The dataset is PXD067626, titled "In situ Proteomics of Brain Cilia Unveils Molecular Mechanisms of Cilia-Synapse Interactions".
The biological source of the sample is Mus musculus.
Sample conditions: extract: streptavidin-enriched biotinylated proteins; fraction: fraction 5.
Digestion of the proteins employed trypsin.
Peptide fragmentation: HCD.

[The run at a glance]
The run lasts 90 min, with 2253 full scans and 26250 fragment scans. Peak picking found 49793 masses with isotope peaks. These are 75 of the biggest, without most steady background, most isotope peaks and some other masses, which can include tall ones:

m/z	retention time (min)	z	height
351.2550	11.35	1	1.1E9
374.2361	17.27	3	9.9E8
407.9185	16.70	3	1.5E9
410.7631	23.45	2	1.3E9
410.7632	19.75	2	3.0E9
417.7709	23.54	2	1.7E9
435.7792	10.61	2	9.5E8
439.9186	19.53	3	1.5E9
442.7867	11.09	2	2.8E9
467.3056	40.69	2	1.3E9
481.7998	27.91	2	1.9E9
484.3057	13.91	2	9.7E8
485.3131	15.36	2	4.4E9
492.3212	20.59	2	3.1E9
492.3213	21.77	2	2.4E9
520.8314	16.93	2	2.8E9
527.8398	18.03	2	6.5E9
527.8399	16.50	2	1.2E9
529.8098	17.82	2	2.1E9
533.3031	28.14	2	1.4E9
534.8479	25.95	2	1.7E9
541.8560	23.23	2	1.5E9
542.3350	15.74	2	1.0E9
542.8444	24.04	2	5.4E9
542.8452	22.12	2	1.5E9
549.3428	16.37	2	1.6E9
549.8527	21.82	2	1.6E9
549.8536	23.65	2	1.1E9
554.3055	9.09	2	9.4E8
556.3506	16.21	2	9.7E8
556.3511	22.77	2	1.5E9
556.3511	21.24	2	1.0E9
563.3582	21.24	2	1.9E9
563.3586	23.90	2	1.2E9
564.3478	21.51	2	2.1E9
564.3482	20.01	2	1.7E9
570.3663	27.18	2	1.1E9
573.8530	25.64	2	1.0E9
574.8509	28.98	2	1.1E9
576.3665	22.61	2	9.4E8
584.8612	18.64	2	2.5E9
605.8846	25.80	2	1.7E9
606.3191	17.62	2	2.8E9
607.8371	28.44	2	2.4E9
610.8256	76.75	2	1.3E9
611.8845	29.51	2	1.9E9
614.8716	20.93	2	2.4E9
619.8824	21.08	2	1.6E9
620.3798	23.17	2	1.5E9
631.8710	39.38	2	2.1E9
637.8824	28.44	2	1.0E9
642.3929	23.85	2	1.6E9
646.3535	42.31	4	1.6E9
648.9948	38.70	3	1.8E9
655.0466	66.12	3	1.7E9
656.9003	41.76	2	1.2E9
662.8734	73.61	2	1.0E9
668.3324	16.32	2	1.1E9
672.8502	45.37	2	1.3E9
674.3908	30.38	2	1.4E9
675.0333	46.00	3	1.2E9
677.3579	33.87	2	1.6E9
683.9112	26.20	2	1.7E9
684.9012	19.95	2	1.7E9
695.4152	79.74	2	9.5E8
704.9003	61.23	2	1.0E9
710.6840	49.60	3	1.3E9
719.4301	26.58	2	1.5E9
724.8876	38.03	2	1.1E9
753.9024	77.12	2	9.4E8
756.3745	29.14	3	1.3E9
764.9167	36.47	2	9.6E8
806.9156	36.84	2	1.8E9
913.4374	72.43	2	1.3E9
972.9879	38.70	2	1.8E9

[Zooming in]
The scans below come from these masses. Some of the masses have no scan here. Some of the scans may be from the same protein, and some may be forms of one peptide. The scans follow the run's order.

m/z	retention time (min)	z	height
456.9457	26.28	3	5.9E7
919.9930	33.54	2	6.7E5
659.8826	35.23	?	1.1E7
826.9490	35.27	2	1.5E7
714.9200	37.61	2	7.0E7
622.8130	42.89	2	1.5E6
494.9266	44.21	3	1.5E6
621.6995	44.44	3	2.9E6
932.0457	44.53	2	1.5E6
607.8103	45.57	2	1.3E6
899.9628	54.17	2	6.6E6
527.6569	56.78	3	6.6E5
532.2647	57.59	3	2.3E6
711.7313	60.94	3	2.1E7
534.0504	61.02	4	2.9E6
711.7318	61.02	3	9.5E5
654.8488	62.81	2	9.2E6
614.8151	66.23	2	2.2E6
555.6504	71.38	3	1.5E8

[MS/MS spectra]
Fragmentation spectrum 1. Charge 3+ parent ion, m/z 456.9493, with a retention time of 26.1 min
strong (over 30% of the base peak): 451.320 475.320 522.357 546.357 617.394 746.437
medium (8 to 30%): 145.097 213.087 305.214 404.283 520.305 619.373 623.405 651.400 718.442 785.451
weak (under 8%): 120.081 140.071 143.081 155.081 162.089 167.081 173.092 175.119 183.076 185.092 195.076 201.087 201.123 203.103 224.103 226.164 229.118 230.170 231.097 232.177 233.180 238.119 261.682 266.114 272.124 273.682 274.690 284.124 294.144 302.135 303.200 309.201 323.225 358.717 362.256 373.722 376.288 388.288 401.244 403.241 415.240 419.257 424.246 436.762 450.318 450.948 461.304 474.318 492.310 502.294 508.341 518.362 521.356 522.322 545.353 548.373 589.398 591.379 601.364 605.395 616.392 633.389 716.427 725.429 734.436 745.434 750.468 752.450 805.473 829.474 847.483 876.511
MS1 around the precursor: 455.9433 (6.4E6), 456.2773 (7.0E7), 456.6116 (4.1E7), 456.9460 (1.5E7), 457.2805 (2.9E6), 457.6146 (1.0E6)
Marked peaks: int. AA 143.081, int. TA-CO 145.097, int. TA-H2O 155.081, int. TA 173.092, int. AE-H2O 183.076, int. AE 201.087, int. ET-CO 203.103, int. ET-H2O 213.087, y1 2+ 226.164, int. ET 231.097, y2 2+ 261.682, int. AAE 272.124, int. AET-H2O 284.124, int. AET 302.135, y3-H2O 2+ 303.200, tag ion 305.214, a1 376.288, y5-H2O 2+ 403.241, b1 404.283, precursor-H2O 3+ 450.948, y1 451.320, b2 475.320, a3 518.362, y2 522.357, b3 546.357, a4 589.398, y3-H2O 605.395, b4 617.394, y3 623.405, a5 718.442, y4-H2O 734.436, b5 746.437, y4 752.450, y5-H2O 805.473, b6-H2O 829.474, b6 847.483, y6-H2O 876.511
Ranked matches:
1) [TMTpro]-VAAAETAK[TMTpro] (very high)

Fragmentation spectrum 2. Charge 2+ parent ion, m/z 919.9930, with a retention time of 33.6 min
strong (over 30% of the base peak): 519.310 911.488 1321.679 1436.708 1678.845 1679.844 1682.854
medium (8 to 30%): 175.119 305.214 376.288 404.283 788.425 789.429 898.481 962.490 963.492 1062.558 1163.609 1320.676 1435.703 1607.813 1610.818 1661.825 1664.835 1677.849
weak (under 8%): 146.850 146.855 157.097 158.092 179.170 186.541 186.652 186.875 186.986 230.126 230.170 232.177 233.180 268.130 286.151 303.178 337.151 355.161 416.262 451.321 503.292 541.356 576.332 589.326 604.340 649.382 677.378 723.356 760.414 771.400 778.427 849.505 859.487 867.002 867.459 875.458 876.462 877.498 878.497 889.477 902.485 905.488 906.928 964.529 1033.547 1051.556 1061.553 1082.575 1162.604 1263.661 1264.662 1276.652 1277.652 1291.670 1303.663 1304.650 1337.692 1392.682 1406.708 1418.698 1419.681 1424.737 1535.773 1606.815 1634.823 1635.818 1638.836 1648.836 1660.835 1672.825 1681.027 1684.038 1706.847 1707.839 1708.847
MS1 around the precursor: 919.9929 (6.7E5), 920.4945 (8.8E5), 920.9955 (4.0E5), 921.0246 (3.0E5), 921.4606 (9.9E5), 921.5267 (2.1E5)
Marked peaks: y1-NH3 158.092, y1 175.119, y2-NH3 286.151, y2 303.178, tag ion 305.214, a1 376.288, b1 404.283, y3 416.262, y4 503.292, b2 519.310, b3 576.332, y5 604.340, a4 649.382, b4 677.378, b5-H2O 760.414, y7-NH3 771.400, b5 778.427, y7 788.425, y7 isotope 789.429, a6 849.505, b6-H2O 859.487, y8 875.458, b6 877.498, b6 isotope 878.497, y9 962.490, b7 964.529, b8-H2O 1033.547, b8 1051.556, y10 1061.553, y11 1162.604, y12 1263.661, y13 1320.676, b12-NH3 1406.708, y14 1435.703
Ranked matches:
1) [TMTpro]-VN[Deamidated]GTTVSSPSTSLQR (very high)

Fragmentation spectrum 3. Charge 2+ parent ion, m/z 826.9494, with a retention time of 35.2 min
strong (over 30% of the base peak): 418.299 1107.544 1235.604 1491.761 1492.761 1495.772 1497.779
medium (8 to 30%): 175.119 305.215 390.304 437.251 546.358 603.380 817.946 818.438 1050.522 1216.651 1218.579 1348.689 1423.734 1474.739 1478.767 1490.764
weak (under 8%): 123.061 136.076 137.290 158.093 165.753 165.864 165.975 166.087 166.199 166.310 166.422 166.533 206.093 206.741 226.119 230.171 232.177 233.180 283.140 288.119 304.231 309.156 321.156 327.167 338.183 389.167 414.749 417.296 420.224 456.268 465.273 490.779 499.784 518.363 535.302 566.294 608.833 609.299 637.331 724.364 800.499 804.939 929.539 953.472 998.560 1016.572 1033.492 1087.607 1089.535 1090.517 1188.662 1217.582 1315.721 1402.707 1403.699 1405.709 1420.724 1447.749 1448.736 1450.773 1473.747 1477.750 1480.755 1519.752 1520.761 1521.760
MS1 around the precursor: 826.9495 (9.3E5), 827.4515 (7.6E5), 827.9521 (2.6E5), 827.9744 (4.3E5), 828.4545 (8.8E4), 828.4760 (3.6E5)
Marked peaks: immonium Y 136.076, y1-NH3 158.093, y1 175.119, int. PQ 226.119, int. QGP 283.140, int. SAE 288.119, tag ion 305.215, int. PQT-H2O 309.156, y2-NH3 321.156, int. PQT 327.167, y2 338.183, int. TSAE 389.167, a1 390.304, b1 418.299, y3-NH3 420.224, y3 437.251, a2 518.363, b2 546.358, y4 566.294, b3 603.380, y11-H2O 2+ 609.299, y5 637.331, y6 724.364, precursor-H2O 2+ 817.946, precursor-NH3 2+ 818.438, b6 929.539, y8 953.472, b7-H2O 998.560, b7 1016.572, y9-NH3 1033.492, y9 1050.522, b8 1087.607, y10-H2O 1089.535, y10-NH3 1090.517, y10 1107.544, a9 1188.662, b9 1216.651, y11-H2O 1217.582, y11-NH3 1218.579, y11 1235.604, b10 1315.721
Ranked matches:
1) [TMTpro]-LQGPQTSAEVYR (very high)

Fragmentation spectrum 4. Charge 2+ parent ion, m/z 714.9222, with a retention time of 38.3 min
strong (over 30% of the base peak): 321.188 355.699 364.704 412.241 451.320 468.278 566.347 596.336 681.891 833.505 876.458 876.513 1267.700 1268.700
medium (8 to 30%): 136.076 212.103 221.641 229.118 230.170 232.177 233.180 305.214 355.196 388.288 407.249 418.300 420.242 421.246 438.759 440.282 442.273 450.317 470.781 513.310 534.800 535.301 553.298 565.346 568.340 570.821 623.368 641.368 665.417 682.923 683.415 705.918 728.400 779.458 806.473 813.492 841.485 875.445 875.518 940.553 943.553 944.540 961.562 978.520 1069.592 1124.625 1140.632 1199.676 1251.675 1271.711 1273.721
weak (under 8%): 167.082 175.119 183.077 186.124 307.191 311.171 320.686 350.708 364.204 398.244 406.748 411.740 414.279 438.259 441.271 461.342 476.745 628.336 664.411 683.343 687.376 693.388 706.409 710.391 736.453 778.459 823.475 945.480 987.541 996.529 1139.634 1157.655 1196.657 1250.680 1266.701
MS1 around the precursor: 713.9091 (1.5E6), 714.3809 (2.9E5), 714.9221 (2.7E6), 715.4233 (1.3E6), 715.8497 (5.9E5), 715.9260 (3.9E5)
Marked peaks: immonium Y 136.076, tag ion 305.214, a1 440.282, y1 451.320, b1 468.278, y2 566.347, a2 568.340, b2 596.336, y3 623.368, b3 693.388, precursor-H2O 2+ 705.918, precursor-NH3 2+ 706.409, y4 736.453, b4 806.473, y5 833.505, y6-H2O 943.553, y6-NH3 944.540, y6 961.562, b6 978.520
Ranked matches:
1) [TMTpro]-YQPLGDK[TMTpro] (very high)

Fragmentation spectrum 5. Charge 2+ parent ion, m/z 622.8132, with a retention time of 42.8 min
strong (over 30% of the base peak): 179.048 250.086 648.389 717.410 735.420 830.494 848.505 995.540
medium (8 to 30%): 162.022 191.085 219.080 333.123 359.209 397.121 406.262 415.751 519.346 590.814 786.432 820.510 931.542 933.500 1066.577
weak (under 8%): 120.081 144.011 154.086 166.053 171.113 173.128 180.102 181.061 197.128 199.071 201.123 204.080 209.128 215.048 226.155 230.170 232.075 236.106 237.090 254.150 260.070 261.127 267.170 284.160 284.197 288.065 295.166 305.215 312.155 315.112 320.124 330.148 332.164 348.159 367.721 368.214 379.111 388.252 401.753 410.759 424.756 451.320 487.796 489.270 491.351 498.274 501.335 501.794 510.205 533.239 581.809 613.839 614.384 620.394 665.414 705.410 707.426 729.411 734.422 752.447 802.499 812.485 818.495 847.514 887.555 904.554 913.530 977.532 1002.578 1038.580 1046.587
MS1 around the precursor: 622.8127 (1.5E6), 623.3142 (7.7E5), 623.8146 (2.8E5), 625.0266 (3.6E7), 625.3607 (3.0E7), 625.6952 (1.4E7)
Marked peaks: int. SI-CO 173.128, y1 179.048, int. M[Oxidation]A-CO 191.085, int. SI 201.123, int. M[Oxidation]A 219.080, y2-H2O 232.075, y2 250.086, int. IM[Oxidation] 261.127, tag ion 305.215, int. SIM[Oxidation]-H2O 330.148, int. IM[Oxidation]A 332.164, y3-CH4SO 333.123, int. SIM[Oxidation] 348.159, y3-H2O 379.111, y3 397.121, b1 406.262, a2 491.351, b2-H2O 501.335, y4 510.205, b2 519.346, y5-CH4SO 533.239, precursor-CH4SO 2+ 590.814, a3 620.394, b3 648.389, a4 707.426, b4-H2O 717.410, b4 735.420, a5 820.510, b5-H2O 830.494, b5 848.505, b6-CH4SO 931.542, b6-H2O 977.532, b6 995.540, b7-CH4SO 1002.578, a7 1038.580, b7 1066.577
Ranked matches:
1) [TMTpro]-TLESIM[Oxidation]AC[Carbamidomethyl] (very high)

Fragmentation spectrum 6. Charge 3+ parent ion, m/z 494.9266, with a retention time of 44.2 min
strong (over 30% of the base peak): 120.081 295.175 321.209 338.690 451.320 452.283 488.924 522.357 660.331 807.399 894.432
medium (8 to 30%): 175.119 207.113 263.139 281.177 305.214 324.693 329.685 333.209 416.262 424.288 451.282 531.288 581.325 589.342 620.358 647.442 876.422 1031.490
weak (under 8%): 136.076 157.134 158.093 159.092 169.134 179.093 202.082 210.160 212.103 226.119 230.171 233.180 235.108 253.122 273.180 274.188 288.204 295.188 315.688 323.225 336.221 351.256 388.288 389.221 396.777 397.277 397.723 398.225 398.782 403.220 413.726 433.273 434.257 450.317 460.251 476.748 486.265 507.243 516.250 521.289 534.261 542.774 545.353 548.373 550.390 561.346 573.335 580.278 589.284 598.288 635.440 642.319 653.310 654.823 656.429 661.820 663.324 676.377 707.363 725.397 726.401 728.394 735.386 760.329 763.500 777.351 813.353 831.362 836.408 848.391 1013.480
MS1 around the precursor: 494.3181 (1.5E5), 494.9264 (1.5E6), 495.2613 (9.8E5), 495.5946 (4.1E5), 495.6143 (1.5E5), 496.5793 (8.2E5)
Marked peaks: immonium F 120.081, y1-NH3 158.093, y1 175.119, int. SF-CO 207.113, int. SF 235.108, y2 288.204, b2 2+ 295.175, tag ion 305.214, b3-H2O 2+ 329.685, b3 2+ 338.690, b4-H2O 2+ 403.220, y3 416.262, a1 424.288, b1 452.283, b5 2+ 476.748, precursor-H2O 3+ 488.924, y8-H2O 2+ 507.243, y8 2+ 516.250, y4 531.288, b6 2+ 534.261, a2 561.346, b7-H2O 2+ 589.284, b2 589.342, b7 2+ 598.288, y5-H2O 642.319, y5 660.331, b3 676.377, y6 807.399, y7-H2O 876.422, y7 894.432, y8-H2O 1013.480, y8 1031.490
Ranked matches:
1) [TMTpro]-FHSFEDQLR (very high)

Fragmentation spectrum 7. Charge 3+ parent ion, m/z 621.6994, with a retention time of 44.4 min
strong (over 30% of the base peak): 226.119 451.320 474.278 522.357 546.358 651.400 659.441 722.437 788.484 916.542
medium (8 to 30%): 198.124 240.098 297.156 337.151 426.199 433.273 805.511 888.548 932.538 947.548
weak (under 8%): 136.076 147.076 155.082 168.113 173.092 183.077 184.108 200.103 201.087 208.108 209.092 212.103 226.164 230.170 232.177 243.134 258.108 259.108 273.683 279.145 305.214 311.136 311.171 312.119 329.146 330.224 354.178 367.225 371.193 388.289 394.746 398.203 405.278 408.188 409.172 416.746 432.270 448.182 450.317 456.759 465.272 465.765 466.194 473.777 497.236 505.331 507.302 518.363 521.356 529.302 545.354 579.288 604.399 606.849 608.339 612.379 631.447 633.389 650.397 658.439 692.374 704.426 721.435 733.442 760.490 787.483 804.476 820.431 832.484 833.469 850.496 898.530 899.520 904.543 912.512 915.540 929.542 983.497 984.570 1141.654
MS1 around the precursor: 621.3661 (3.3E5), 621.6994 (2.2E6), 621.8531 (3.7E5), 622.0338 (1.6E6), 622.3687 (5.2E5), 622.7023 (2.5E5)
Marked peaks: int. AE-CO 173.092, int. AE-H2O 183.077, int. QP-CO 198.124, int. QA 200.103, int. AE 201.087, int. QP 226.119, y1 2+ 226.164, int. EQ-H2O 240.098, int. LE 243.134, int. EQ 258.108, int. PQA 297.156, tag ion 305.214, int. QAE-H2O 311.136, int. QAE 329.146, int. QPQ 354.178, int. LEQ 371.193, a1 405.278, y5-H2O 2+ 416.746, int. PQAE 426.199, b1 433.273, y1 451.320, y6-H2O 2+ 465.272, y6-NH3 2+ 465.765, y6 2+ 474.278, int. PQAEA 497.236, y2-NH3 505.331, a2 518.363, y2 522.357, y7-H2O 2+ 529.302, b2 546.358, a3 631.447, y3-H2O 633.389, y3 651.400, b3 659.441, y4-H2O 704.426, y4 722.437, a4 760.490, b4 788.484, y5-H2O 832.484, y5-NH3 833.469, y5 850.496, a5 888.548, b5-H2O 898.530, b5-NH3 899.520, b5 916.542, y6-H2O 929.542, y6 947.548, b7 1141.654
Ranked matches:
1) [TMTpro]-QLLEQPQAEAK[TMTpro] (very high)

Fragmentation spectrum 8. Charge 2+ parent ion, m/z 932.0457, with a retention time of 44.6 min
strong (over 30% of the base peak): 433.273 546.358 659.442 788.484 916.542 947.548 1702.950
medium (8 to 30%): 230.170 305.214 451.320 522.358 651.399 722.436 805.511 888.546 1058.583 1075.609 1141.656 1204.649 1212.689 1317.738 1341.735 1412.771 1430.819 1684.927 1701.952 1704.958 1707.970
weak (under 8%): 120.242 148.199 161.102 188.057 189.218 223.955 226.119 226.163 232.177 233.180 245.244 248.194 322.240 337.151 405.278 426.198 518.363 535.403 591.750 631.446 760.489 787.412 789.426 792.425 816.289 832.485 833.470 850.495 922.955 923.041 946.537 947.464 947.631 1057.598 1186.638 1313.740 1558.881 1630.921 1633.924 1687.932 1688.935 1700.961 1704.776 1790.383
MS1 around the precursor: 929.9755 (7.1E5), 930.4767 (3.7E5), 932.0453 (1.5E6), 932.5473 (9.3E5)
The same neutral mass as scan 7, in a different charge state and at about the same time. Recurring here: scan 7's b5, b7, y1, y2, y3, y4, y5 and y6.
Marked peaks: int. QP 226.119, tag ion 305.214, a1 405.278, int. PQAE 426.198, b1 433.273, y1 451.320, a2 518.363, y2 522.358, b2 546.358, a3 631.446, y3 651.399, b3 659.442, y4 722.436, a4 760.489, b4 788.484, y5-H2O 832.485, y5-NH3 833.470, y5 850.495, a5 888.546, b5 916.542, precursor-H2O 2+ 923.041, y6 947.548, y7-H2O 1057.598, y7-NH3 1058.583, y7 1075.609, b7 1141.656, y8-H2O 1186.638, y8 1204.649, b8 1212.689, a9 1313.740, y9 1317.738, b9 1341.735, b10 1412.771, y10 1430.819
Ranked matches:
1) [TMTpro]-QLLEQPQAEAK[TMTpro] (very high)

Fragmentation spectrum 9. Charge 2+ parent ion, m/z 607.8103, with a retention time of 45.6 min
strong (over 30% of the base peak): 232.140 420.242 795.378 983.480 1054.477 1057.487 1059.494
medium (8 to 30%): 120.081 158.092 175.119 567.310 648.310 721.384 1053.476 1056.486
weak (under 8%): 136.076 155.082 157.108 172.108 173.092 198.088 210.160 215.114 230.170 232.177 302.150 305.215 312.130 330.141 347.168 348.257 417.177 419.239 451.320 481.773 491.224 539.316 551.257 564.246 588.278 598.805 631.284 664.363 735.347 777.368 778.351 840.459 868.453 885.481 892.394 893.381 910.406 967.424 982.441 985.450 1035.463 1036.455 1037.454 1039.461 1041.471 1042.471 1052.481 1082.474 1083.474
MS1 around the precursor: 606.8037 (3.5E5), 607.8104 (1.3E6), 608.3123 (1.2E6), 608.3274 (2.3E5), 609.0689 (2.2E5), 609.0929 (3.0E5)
Marked peaks: immonium F 120.081, int. PG 155.082, y1-H2O 157.108, y1-NH3 158.092, y1 175.119, y2-NH3 215.114, y2 232.140, int. FPG 302.150, tag ion 305.215, y3-NH3 330.141, y3 347.168, int. PGFD 417.177, b1 420.242, a2 539.316, y5 551.257, b2 567.310, precursor-H2O 2+ 598.805, y6-NH3 631.284, y6 648.310, b3 664.363, b4 721.384, y7-H2O 777.368, y7-NH3 778.351, y7 795.378, a5 840.459, b5 868.453, b6 983.480
Ranked matches:
1) [TMTpro]-DFPGFDGR (very high)

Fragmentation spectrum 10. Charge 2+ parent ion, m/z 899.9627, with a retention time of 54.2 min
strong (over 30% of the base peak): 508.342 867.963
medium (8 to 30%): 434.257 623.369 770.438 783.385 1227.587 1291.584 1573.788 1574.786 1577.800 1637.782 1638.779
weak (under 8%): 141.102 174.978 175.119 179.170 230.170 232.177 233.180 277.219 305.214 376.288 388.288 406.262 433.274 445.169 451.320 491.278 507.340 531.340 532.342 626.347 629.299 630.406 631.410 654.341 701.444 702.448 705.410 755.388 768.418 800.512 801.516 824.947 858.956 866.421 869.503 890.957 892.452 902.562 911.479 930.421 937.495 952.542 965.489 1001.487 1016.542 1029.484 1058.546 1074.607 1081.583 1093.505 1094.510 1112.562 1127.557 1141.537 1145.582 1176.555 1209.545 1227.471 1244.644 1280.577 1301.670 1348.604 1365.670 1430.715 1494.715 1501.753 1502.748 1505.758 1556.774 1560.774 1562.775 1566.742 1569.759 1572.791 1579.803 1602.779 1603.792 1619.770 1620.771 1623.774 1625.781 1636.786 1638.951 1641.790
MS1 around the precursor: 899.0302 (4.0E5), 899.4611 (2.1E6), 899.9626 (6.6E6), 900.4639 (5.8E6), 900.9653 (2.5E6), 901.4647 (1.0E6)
Marked peaks: tag ion 305.214, a1 406.262, b1 434.257, y1 451.320, b2 491.278, y2 508.342, y3 623.369, a3 626.347, b3 654.341, a4 755.388, y4 770.438, b4 783.385, b5-CH4SO 866.421, precursor-CH4SO 2+ 867.963, y5 869.503, precursor-H2O 2+ 890.957, b5 930.421, y6-CH4SO 952.542, b6-CH4SO 965.489, a6 1001.487, y6 1016.542, b6 1029.484, y7-CH4SO 1081.583, b7-CH4SO 1112.562, y7 1145.582, b7 1176.555, b8-CH4SO 1227.587, y8-CH4SO 1244.644, b8 1291.584, y9-CH4SO 1301.670, b9 1348.604, y9 1365.670
Ranked matches:
1) [TMTpro]-EGYEM[Oxidation]VFDGK[TMTpro] (very high)

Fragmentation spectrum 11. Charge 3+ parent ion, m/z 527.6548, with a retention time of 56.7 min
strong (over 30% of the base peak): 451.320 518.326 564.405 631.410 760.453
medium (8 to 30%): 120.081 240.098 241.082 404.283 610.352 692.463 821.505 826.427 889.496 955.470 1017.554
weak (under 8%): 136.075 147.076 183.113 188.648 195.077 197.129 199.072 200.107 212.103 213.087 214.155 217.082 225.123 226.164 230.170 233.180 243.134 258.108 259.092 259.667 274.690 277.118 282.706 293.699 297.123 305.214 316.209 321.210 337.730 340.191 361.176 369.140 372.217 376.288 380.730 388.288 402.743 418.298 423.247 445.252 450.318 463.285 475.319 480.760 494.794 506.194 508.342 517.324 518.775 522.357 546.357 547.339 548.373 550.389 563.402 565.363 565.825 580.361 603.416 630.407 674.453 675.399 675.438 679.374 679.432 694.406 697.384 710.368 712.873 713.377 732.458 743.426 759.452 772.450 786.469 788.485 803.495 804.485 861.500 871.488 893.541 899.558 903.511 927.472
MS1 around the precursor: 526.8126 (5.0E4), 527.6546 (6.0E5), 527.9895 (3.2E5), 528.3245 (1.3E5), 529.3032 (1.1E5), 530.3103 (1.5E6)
Marked peaks: int. LE-H2O 225.123, y1 2+ 226.164, int. EQ-H2O 240.098, int. EE-H2O 241.082, int. LE 243.134, int. EQ 258.108, int. EE 259.092, y2 2+ 282.706, tag ion 305.214, a1 376.288, y4-NH3 2+ 402.743, b1 404.283, y1 451.320, b2 518.326, y2 564.405, a3 603.416, b3 631.410, y3-H2O 674.453, y3-NH3 675.438, y3 692.463, a4 732.458, b4-NH3 743.426, b4 760.453, y4-H2O 803.495, y4-NH3 804.485, y4 821.505, a5 861.500, b5-H2O 871.488, b5 889.496, b6 1017.554
Ranked matches:
1) [TMTpro]-VNLEEQLK[TMTpro] (very high)

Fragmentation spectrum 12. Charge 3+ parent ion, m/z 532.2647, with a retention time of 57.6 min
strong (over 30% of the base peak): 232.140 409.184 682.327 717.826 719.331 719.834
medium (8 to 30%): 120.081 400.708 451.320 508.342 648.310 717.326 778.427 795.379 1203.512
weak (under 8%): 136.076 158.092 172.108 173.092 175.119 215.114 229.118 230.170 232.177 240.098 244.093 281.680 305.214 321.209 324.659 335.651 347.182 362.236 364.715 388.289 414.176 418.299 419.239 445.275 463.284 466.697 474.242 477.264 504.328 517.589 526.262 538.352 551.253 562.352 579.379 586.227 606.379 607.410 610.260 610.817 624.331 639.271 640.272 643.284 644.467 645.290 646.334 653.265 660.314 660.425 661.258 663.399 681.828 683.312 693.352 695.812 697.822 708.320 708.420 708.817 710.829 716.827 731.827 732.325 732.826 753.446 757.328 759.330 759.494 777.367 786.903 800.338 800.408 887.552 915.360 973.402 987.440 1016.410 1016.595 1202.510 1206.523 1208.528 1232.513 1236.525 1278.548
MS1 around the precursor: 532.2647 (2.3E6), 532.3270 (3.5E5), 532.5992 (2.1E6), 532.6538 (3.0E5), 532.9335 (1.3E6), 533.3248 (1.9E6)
Against scan 9, this peptide measures about 380.17 Da heavier. The peaks in common include scan 9's y1, y2, y5, y6 and y7. Shifted by that mass: that scan's b1 to 800.408 (b5 here).
Marked peaks: immonium F 120.081, y1-NH3 158.092, y1 175.119, y2-NH3 215.114, y2 232.140, tag ion 305.214, y6 2+ 324.659, b1 362.236, b2-H2O 445.275, b2 463.284, y8 2+ 466.697, precursor-H2O 3+ 526.262, y5 551.253, b3 562.352, y6 648.310, b4 663.399, y7-H2O 777.367, y7 795.379, b5 800.408, y8-NH3 915.360, y9-NH3 1016.410
Ranked matches:
1) [TMTpro]-GTVTDFPGFDGR with a sodium ion in place of a proton (+21.982 Da); the site is not settled (high)

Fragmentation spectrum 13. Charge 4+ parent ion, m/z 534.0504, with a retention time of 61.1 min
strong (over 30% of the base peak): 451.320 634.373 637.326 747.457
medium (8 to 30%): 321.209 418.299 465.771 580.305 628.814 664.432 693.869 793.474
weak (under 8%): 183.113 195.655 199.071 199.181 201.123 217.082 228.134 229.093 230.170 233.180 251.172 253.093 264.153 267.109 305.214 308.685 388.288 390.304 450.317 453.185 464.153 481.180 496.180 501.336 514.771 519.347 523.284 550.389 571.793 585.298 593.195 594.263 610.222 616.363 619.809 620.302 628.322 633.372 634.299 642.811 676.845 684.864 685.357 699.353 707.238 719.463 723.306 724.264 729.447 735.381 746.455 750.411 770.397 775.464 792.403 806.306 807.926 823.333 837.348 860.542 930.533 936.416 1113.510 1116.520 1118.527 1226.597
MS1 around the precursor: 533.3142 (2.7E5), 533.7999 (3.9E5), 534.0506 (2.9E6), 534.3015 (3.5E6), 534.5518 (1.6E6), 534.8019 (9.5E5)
Marked peaks: int. TD-H2O 199.071, int. TD 217.082, int. IN 228.134, int. NN 229.093, int. DH 253.093, int. HE 267.109, tag ion 305.214, a1 390.304, b1 418.299, y1 451.320, y5 2+ 465.771, int. NNDH 481.180, int. NDHE 496.180, b2-H2O 501.336, y6-NH3 2+ 514.771, b2 519.347, y6 2+ 523.284, y2 550.389, y7-NH3 2+ 571.793, y7 2+ 580.305, b3-H2O 616.363, y8-H2O 2+ 628.322, y8-NH3 2+ 628.814, b3 634.373, y8 2+ 637.326, y3 664.432, y9-H2O 2+ 684.864, y9-NH3 2+ 685.357, y9 2+ 693.869, a4 719.463, b4-H2O 729.447, b10 2+ 735.381, b4 747.457, y10 2+ 750.411, y4-H2O 775.464, b11 2+ 792.403, y4 793.474, y11 2+ 807.926, b5 860.542, y5 930.533
Ranked matches:
1) [TMTpro]-LTDIINNDHENVK[TMTpro] (very high)

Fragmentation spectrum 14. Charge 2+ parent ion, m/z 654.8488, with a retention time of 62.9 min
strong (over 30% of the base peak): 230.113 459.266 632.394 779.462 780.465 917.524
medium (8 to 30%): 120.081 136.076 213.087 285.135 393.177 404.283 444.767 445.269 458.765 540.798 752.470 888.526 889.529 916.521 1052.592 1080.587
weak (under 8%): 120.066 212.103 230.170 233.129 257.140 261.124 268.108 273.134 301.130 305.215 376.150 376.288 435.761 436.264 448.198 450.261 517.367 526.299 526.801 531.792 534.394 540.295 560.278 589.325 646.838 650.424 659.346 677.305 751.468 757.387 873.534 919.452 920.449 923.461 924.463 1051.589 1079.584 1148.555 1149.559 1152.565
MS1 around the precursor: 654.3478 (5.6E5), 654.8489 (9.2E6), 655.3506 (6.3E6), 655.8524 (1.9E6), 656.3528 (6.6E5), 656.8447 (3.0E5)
Marked peaks: immonium F 120.081, immonium Y 136.076, y2-H2O 212.103, y2-NH3 213.087, y2 230.113, int. YP-CO 233.129, int. FH-CO 257.140, int. YP 261.124, int. HY-CO 273.134, int. FH 285.135, int. HY 301.130, tag ion 305.215, y3-NH3 376.150, a1 376.288, y3 393.177, b1 404.283, int. FHY 448.198, b5 2+ 458.765, b2 517.367, b6 2+ 540.295, b3 632.394, y5 677.305, a4 751.468, b4 779.462, a5 888.526, b5 916.521, a6 1051.589, b6 1079.584
Ranked matches:
1) [TMTpro]-VIDFHYPN (very high)

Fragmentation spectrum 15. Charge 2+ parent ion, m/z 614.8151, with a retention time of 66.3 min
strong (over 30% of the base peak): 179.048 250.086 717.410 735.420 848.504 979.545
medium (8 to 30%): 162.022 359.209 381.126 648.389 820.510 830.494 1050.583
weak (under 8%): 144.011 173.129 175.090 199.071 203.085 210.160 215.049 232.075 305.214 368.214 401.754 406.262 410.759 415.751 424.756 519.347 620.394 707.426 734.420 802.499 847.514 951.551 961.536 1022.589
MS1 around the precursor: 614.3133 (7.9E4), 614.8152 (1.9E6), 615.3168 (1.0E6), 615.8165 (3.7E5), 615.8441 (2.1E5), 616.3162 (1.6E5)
Relative to scan 5, this peptide measures about 16.00 Da lighter. The peaks in common include scan 5's b1, b2, b3, b4, b5, y1 and y2. Shifted by that mass: that scan's b6 to 979.545, b7 to 1050.583, y3 to 381.126.
Marked peaks: int. MA-CO 175.090, y1 179.048, int. MA 203.085, y2-H2O 232.075, y2 250.086, tag ion 305.214, y3 381.126, b1 406.262, b2 519.347, a3 620.394, b3 648.389, a4 707.426, b4-H2O 717.410, b4 735.420, a5 820.510, b5-H2O 830.494, b5 848.504, a6 951.551, b6-H2O 961.536, b6 979.545, a7 1022.589, b7 1050.583
Ranked matches:
1) [TMTpro]-TLESIMAC[Carbamidomethyl] (very high)

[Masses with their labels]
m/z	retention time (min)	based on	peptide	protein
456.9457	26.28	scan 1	[TMTpro]-VAAAETAK[TMTpro]	Dmd
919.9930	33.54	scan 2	[TMTpro]-VN[Deamidated]GTTVSSPSTSLQR	Dmd
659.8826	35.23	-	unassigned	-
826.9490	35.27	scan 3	[TMTpro]-LQGPQTSAEVYR	Gpd1l
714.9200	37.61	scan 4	[TMTpro]-YQPLGDK[TMTpro]	Gad2
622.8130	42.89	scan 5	[TMTpro]-TLESIM[Oxidation]AC[Carbamidomethyl]	Gnaq
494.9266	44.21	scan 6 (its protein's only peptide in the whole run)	[TMTpro]-FHSFEDQLR	Ociad2 (rests on one peptide)
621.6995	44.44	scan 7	[TMTpro]-QLLEQPQAEAK[TMTpro]	Dmd
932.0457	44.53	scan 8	[TMTpro]-QLLEQPQAEAK[TMTpro]	Dmd
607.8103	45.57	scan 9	[TMTpro]-DFPGFDGR	Anxa5
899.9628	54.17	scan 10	[TMTpro]-EGYEM[Oxidation]VFDGK[TMTpro]	Gad2
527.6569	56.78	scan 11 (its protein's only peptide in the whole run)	[TMTpro]-VNLEEQLK[TMTpro]	Rabep1 (rests on one peptide)
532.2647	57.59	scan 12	[TMTpro]-GTVTDFPGFDGR plus a sodium ion in place of a proton (+21.982 Da), site not determined	Anxa5
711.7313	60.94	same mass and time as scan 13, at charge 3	[TMTpro]-LTDIINNDHENVK[TMTpro]	Gpd1l
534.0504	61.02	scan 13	[TMTpro]-LTDIINNDHENVK[TMTpro]	Gpd1l
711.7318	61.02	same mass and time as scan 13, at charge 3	[TMTpro]-LTDIINNDHENVK[TMTpro]	Gpd1l
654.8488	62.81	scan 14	[TMTpro]-VIDFHYPN	Gad2
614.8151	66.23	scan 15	[TMTpro]-TLESIMAC[Carbamidomethyl]	Gnaq
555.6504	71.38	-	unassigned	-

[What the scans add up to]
- Scans 1, 2, 7 and 8: 3 peptides of Dystrophin (Dmd, P11531). These scans cover residues 3294-3301 and 3588-3613 of its 3678 residues.
- Scans 3 and 13: 2 peptides of Glycerol-3-phosphate dehydrogenase 1-like protein (Gpd1l, Q3ULJ0). These scans cover residues 52-64 and 299-310 of its 351 residues.
- Scans 4, 10 and 14: 3 peptides of Glutamate decarboxylase 2 (Gad2, P48320). These scans cover residues 132-139, 489-498 and 547-553 of its 585 residues.
- Scans 9 and 12: 2 peptides of Annexin A5 (Anxa5, P48036). These scans cover residues 5-16 of its 319 residues.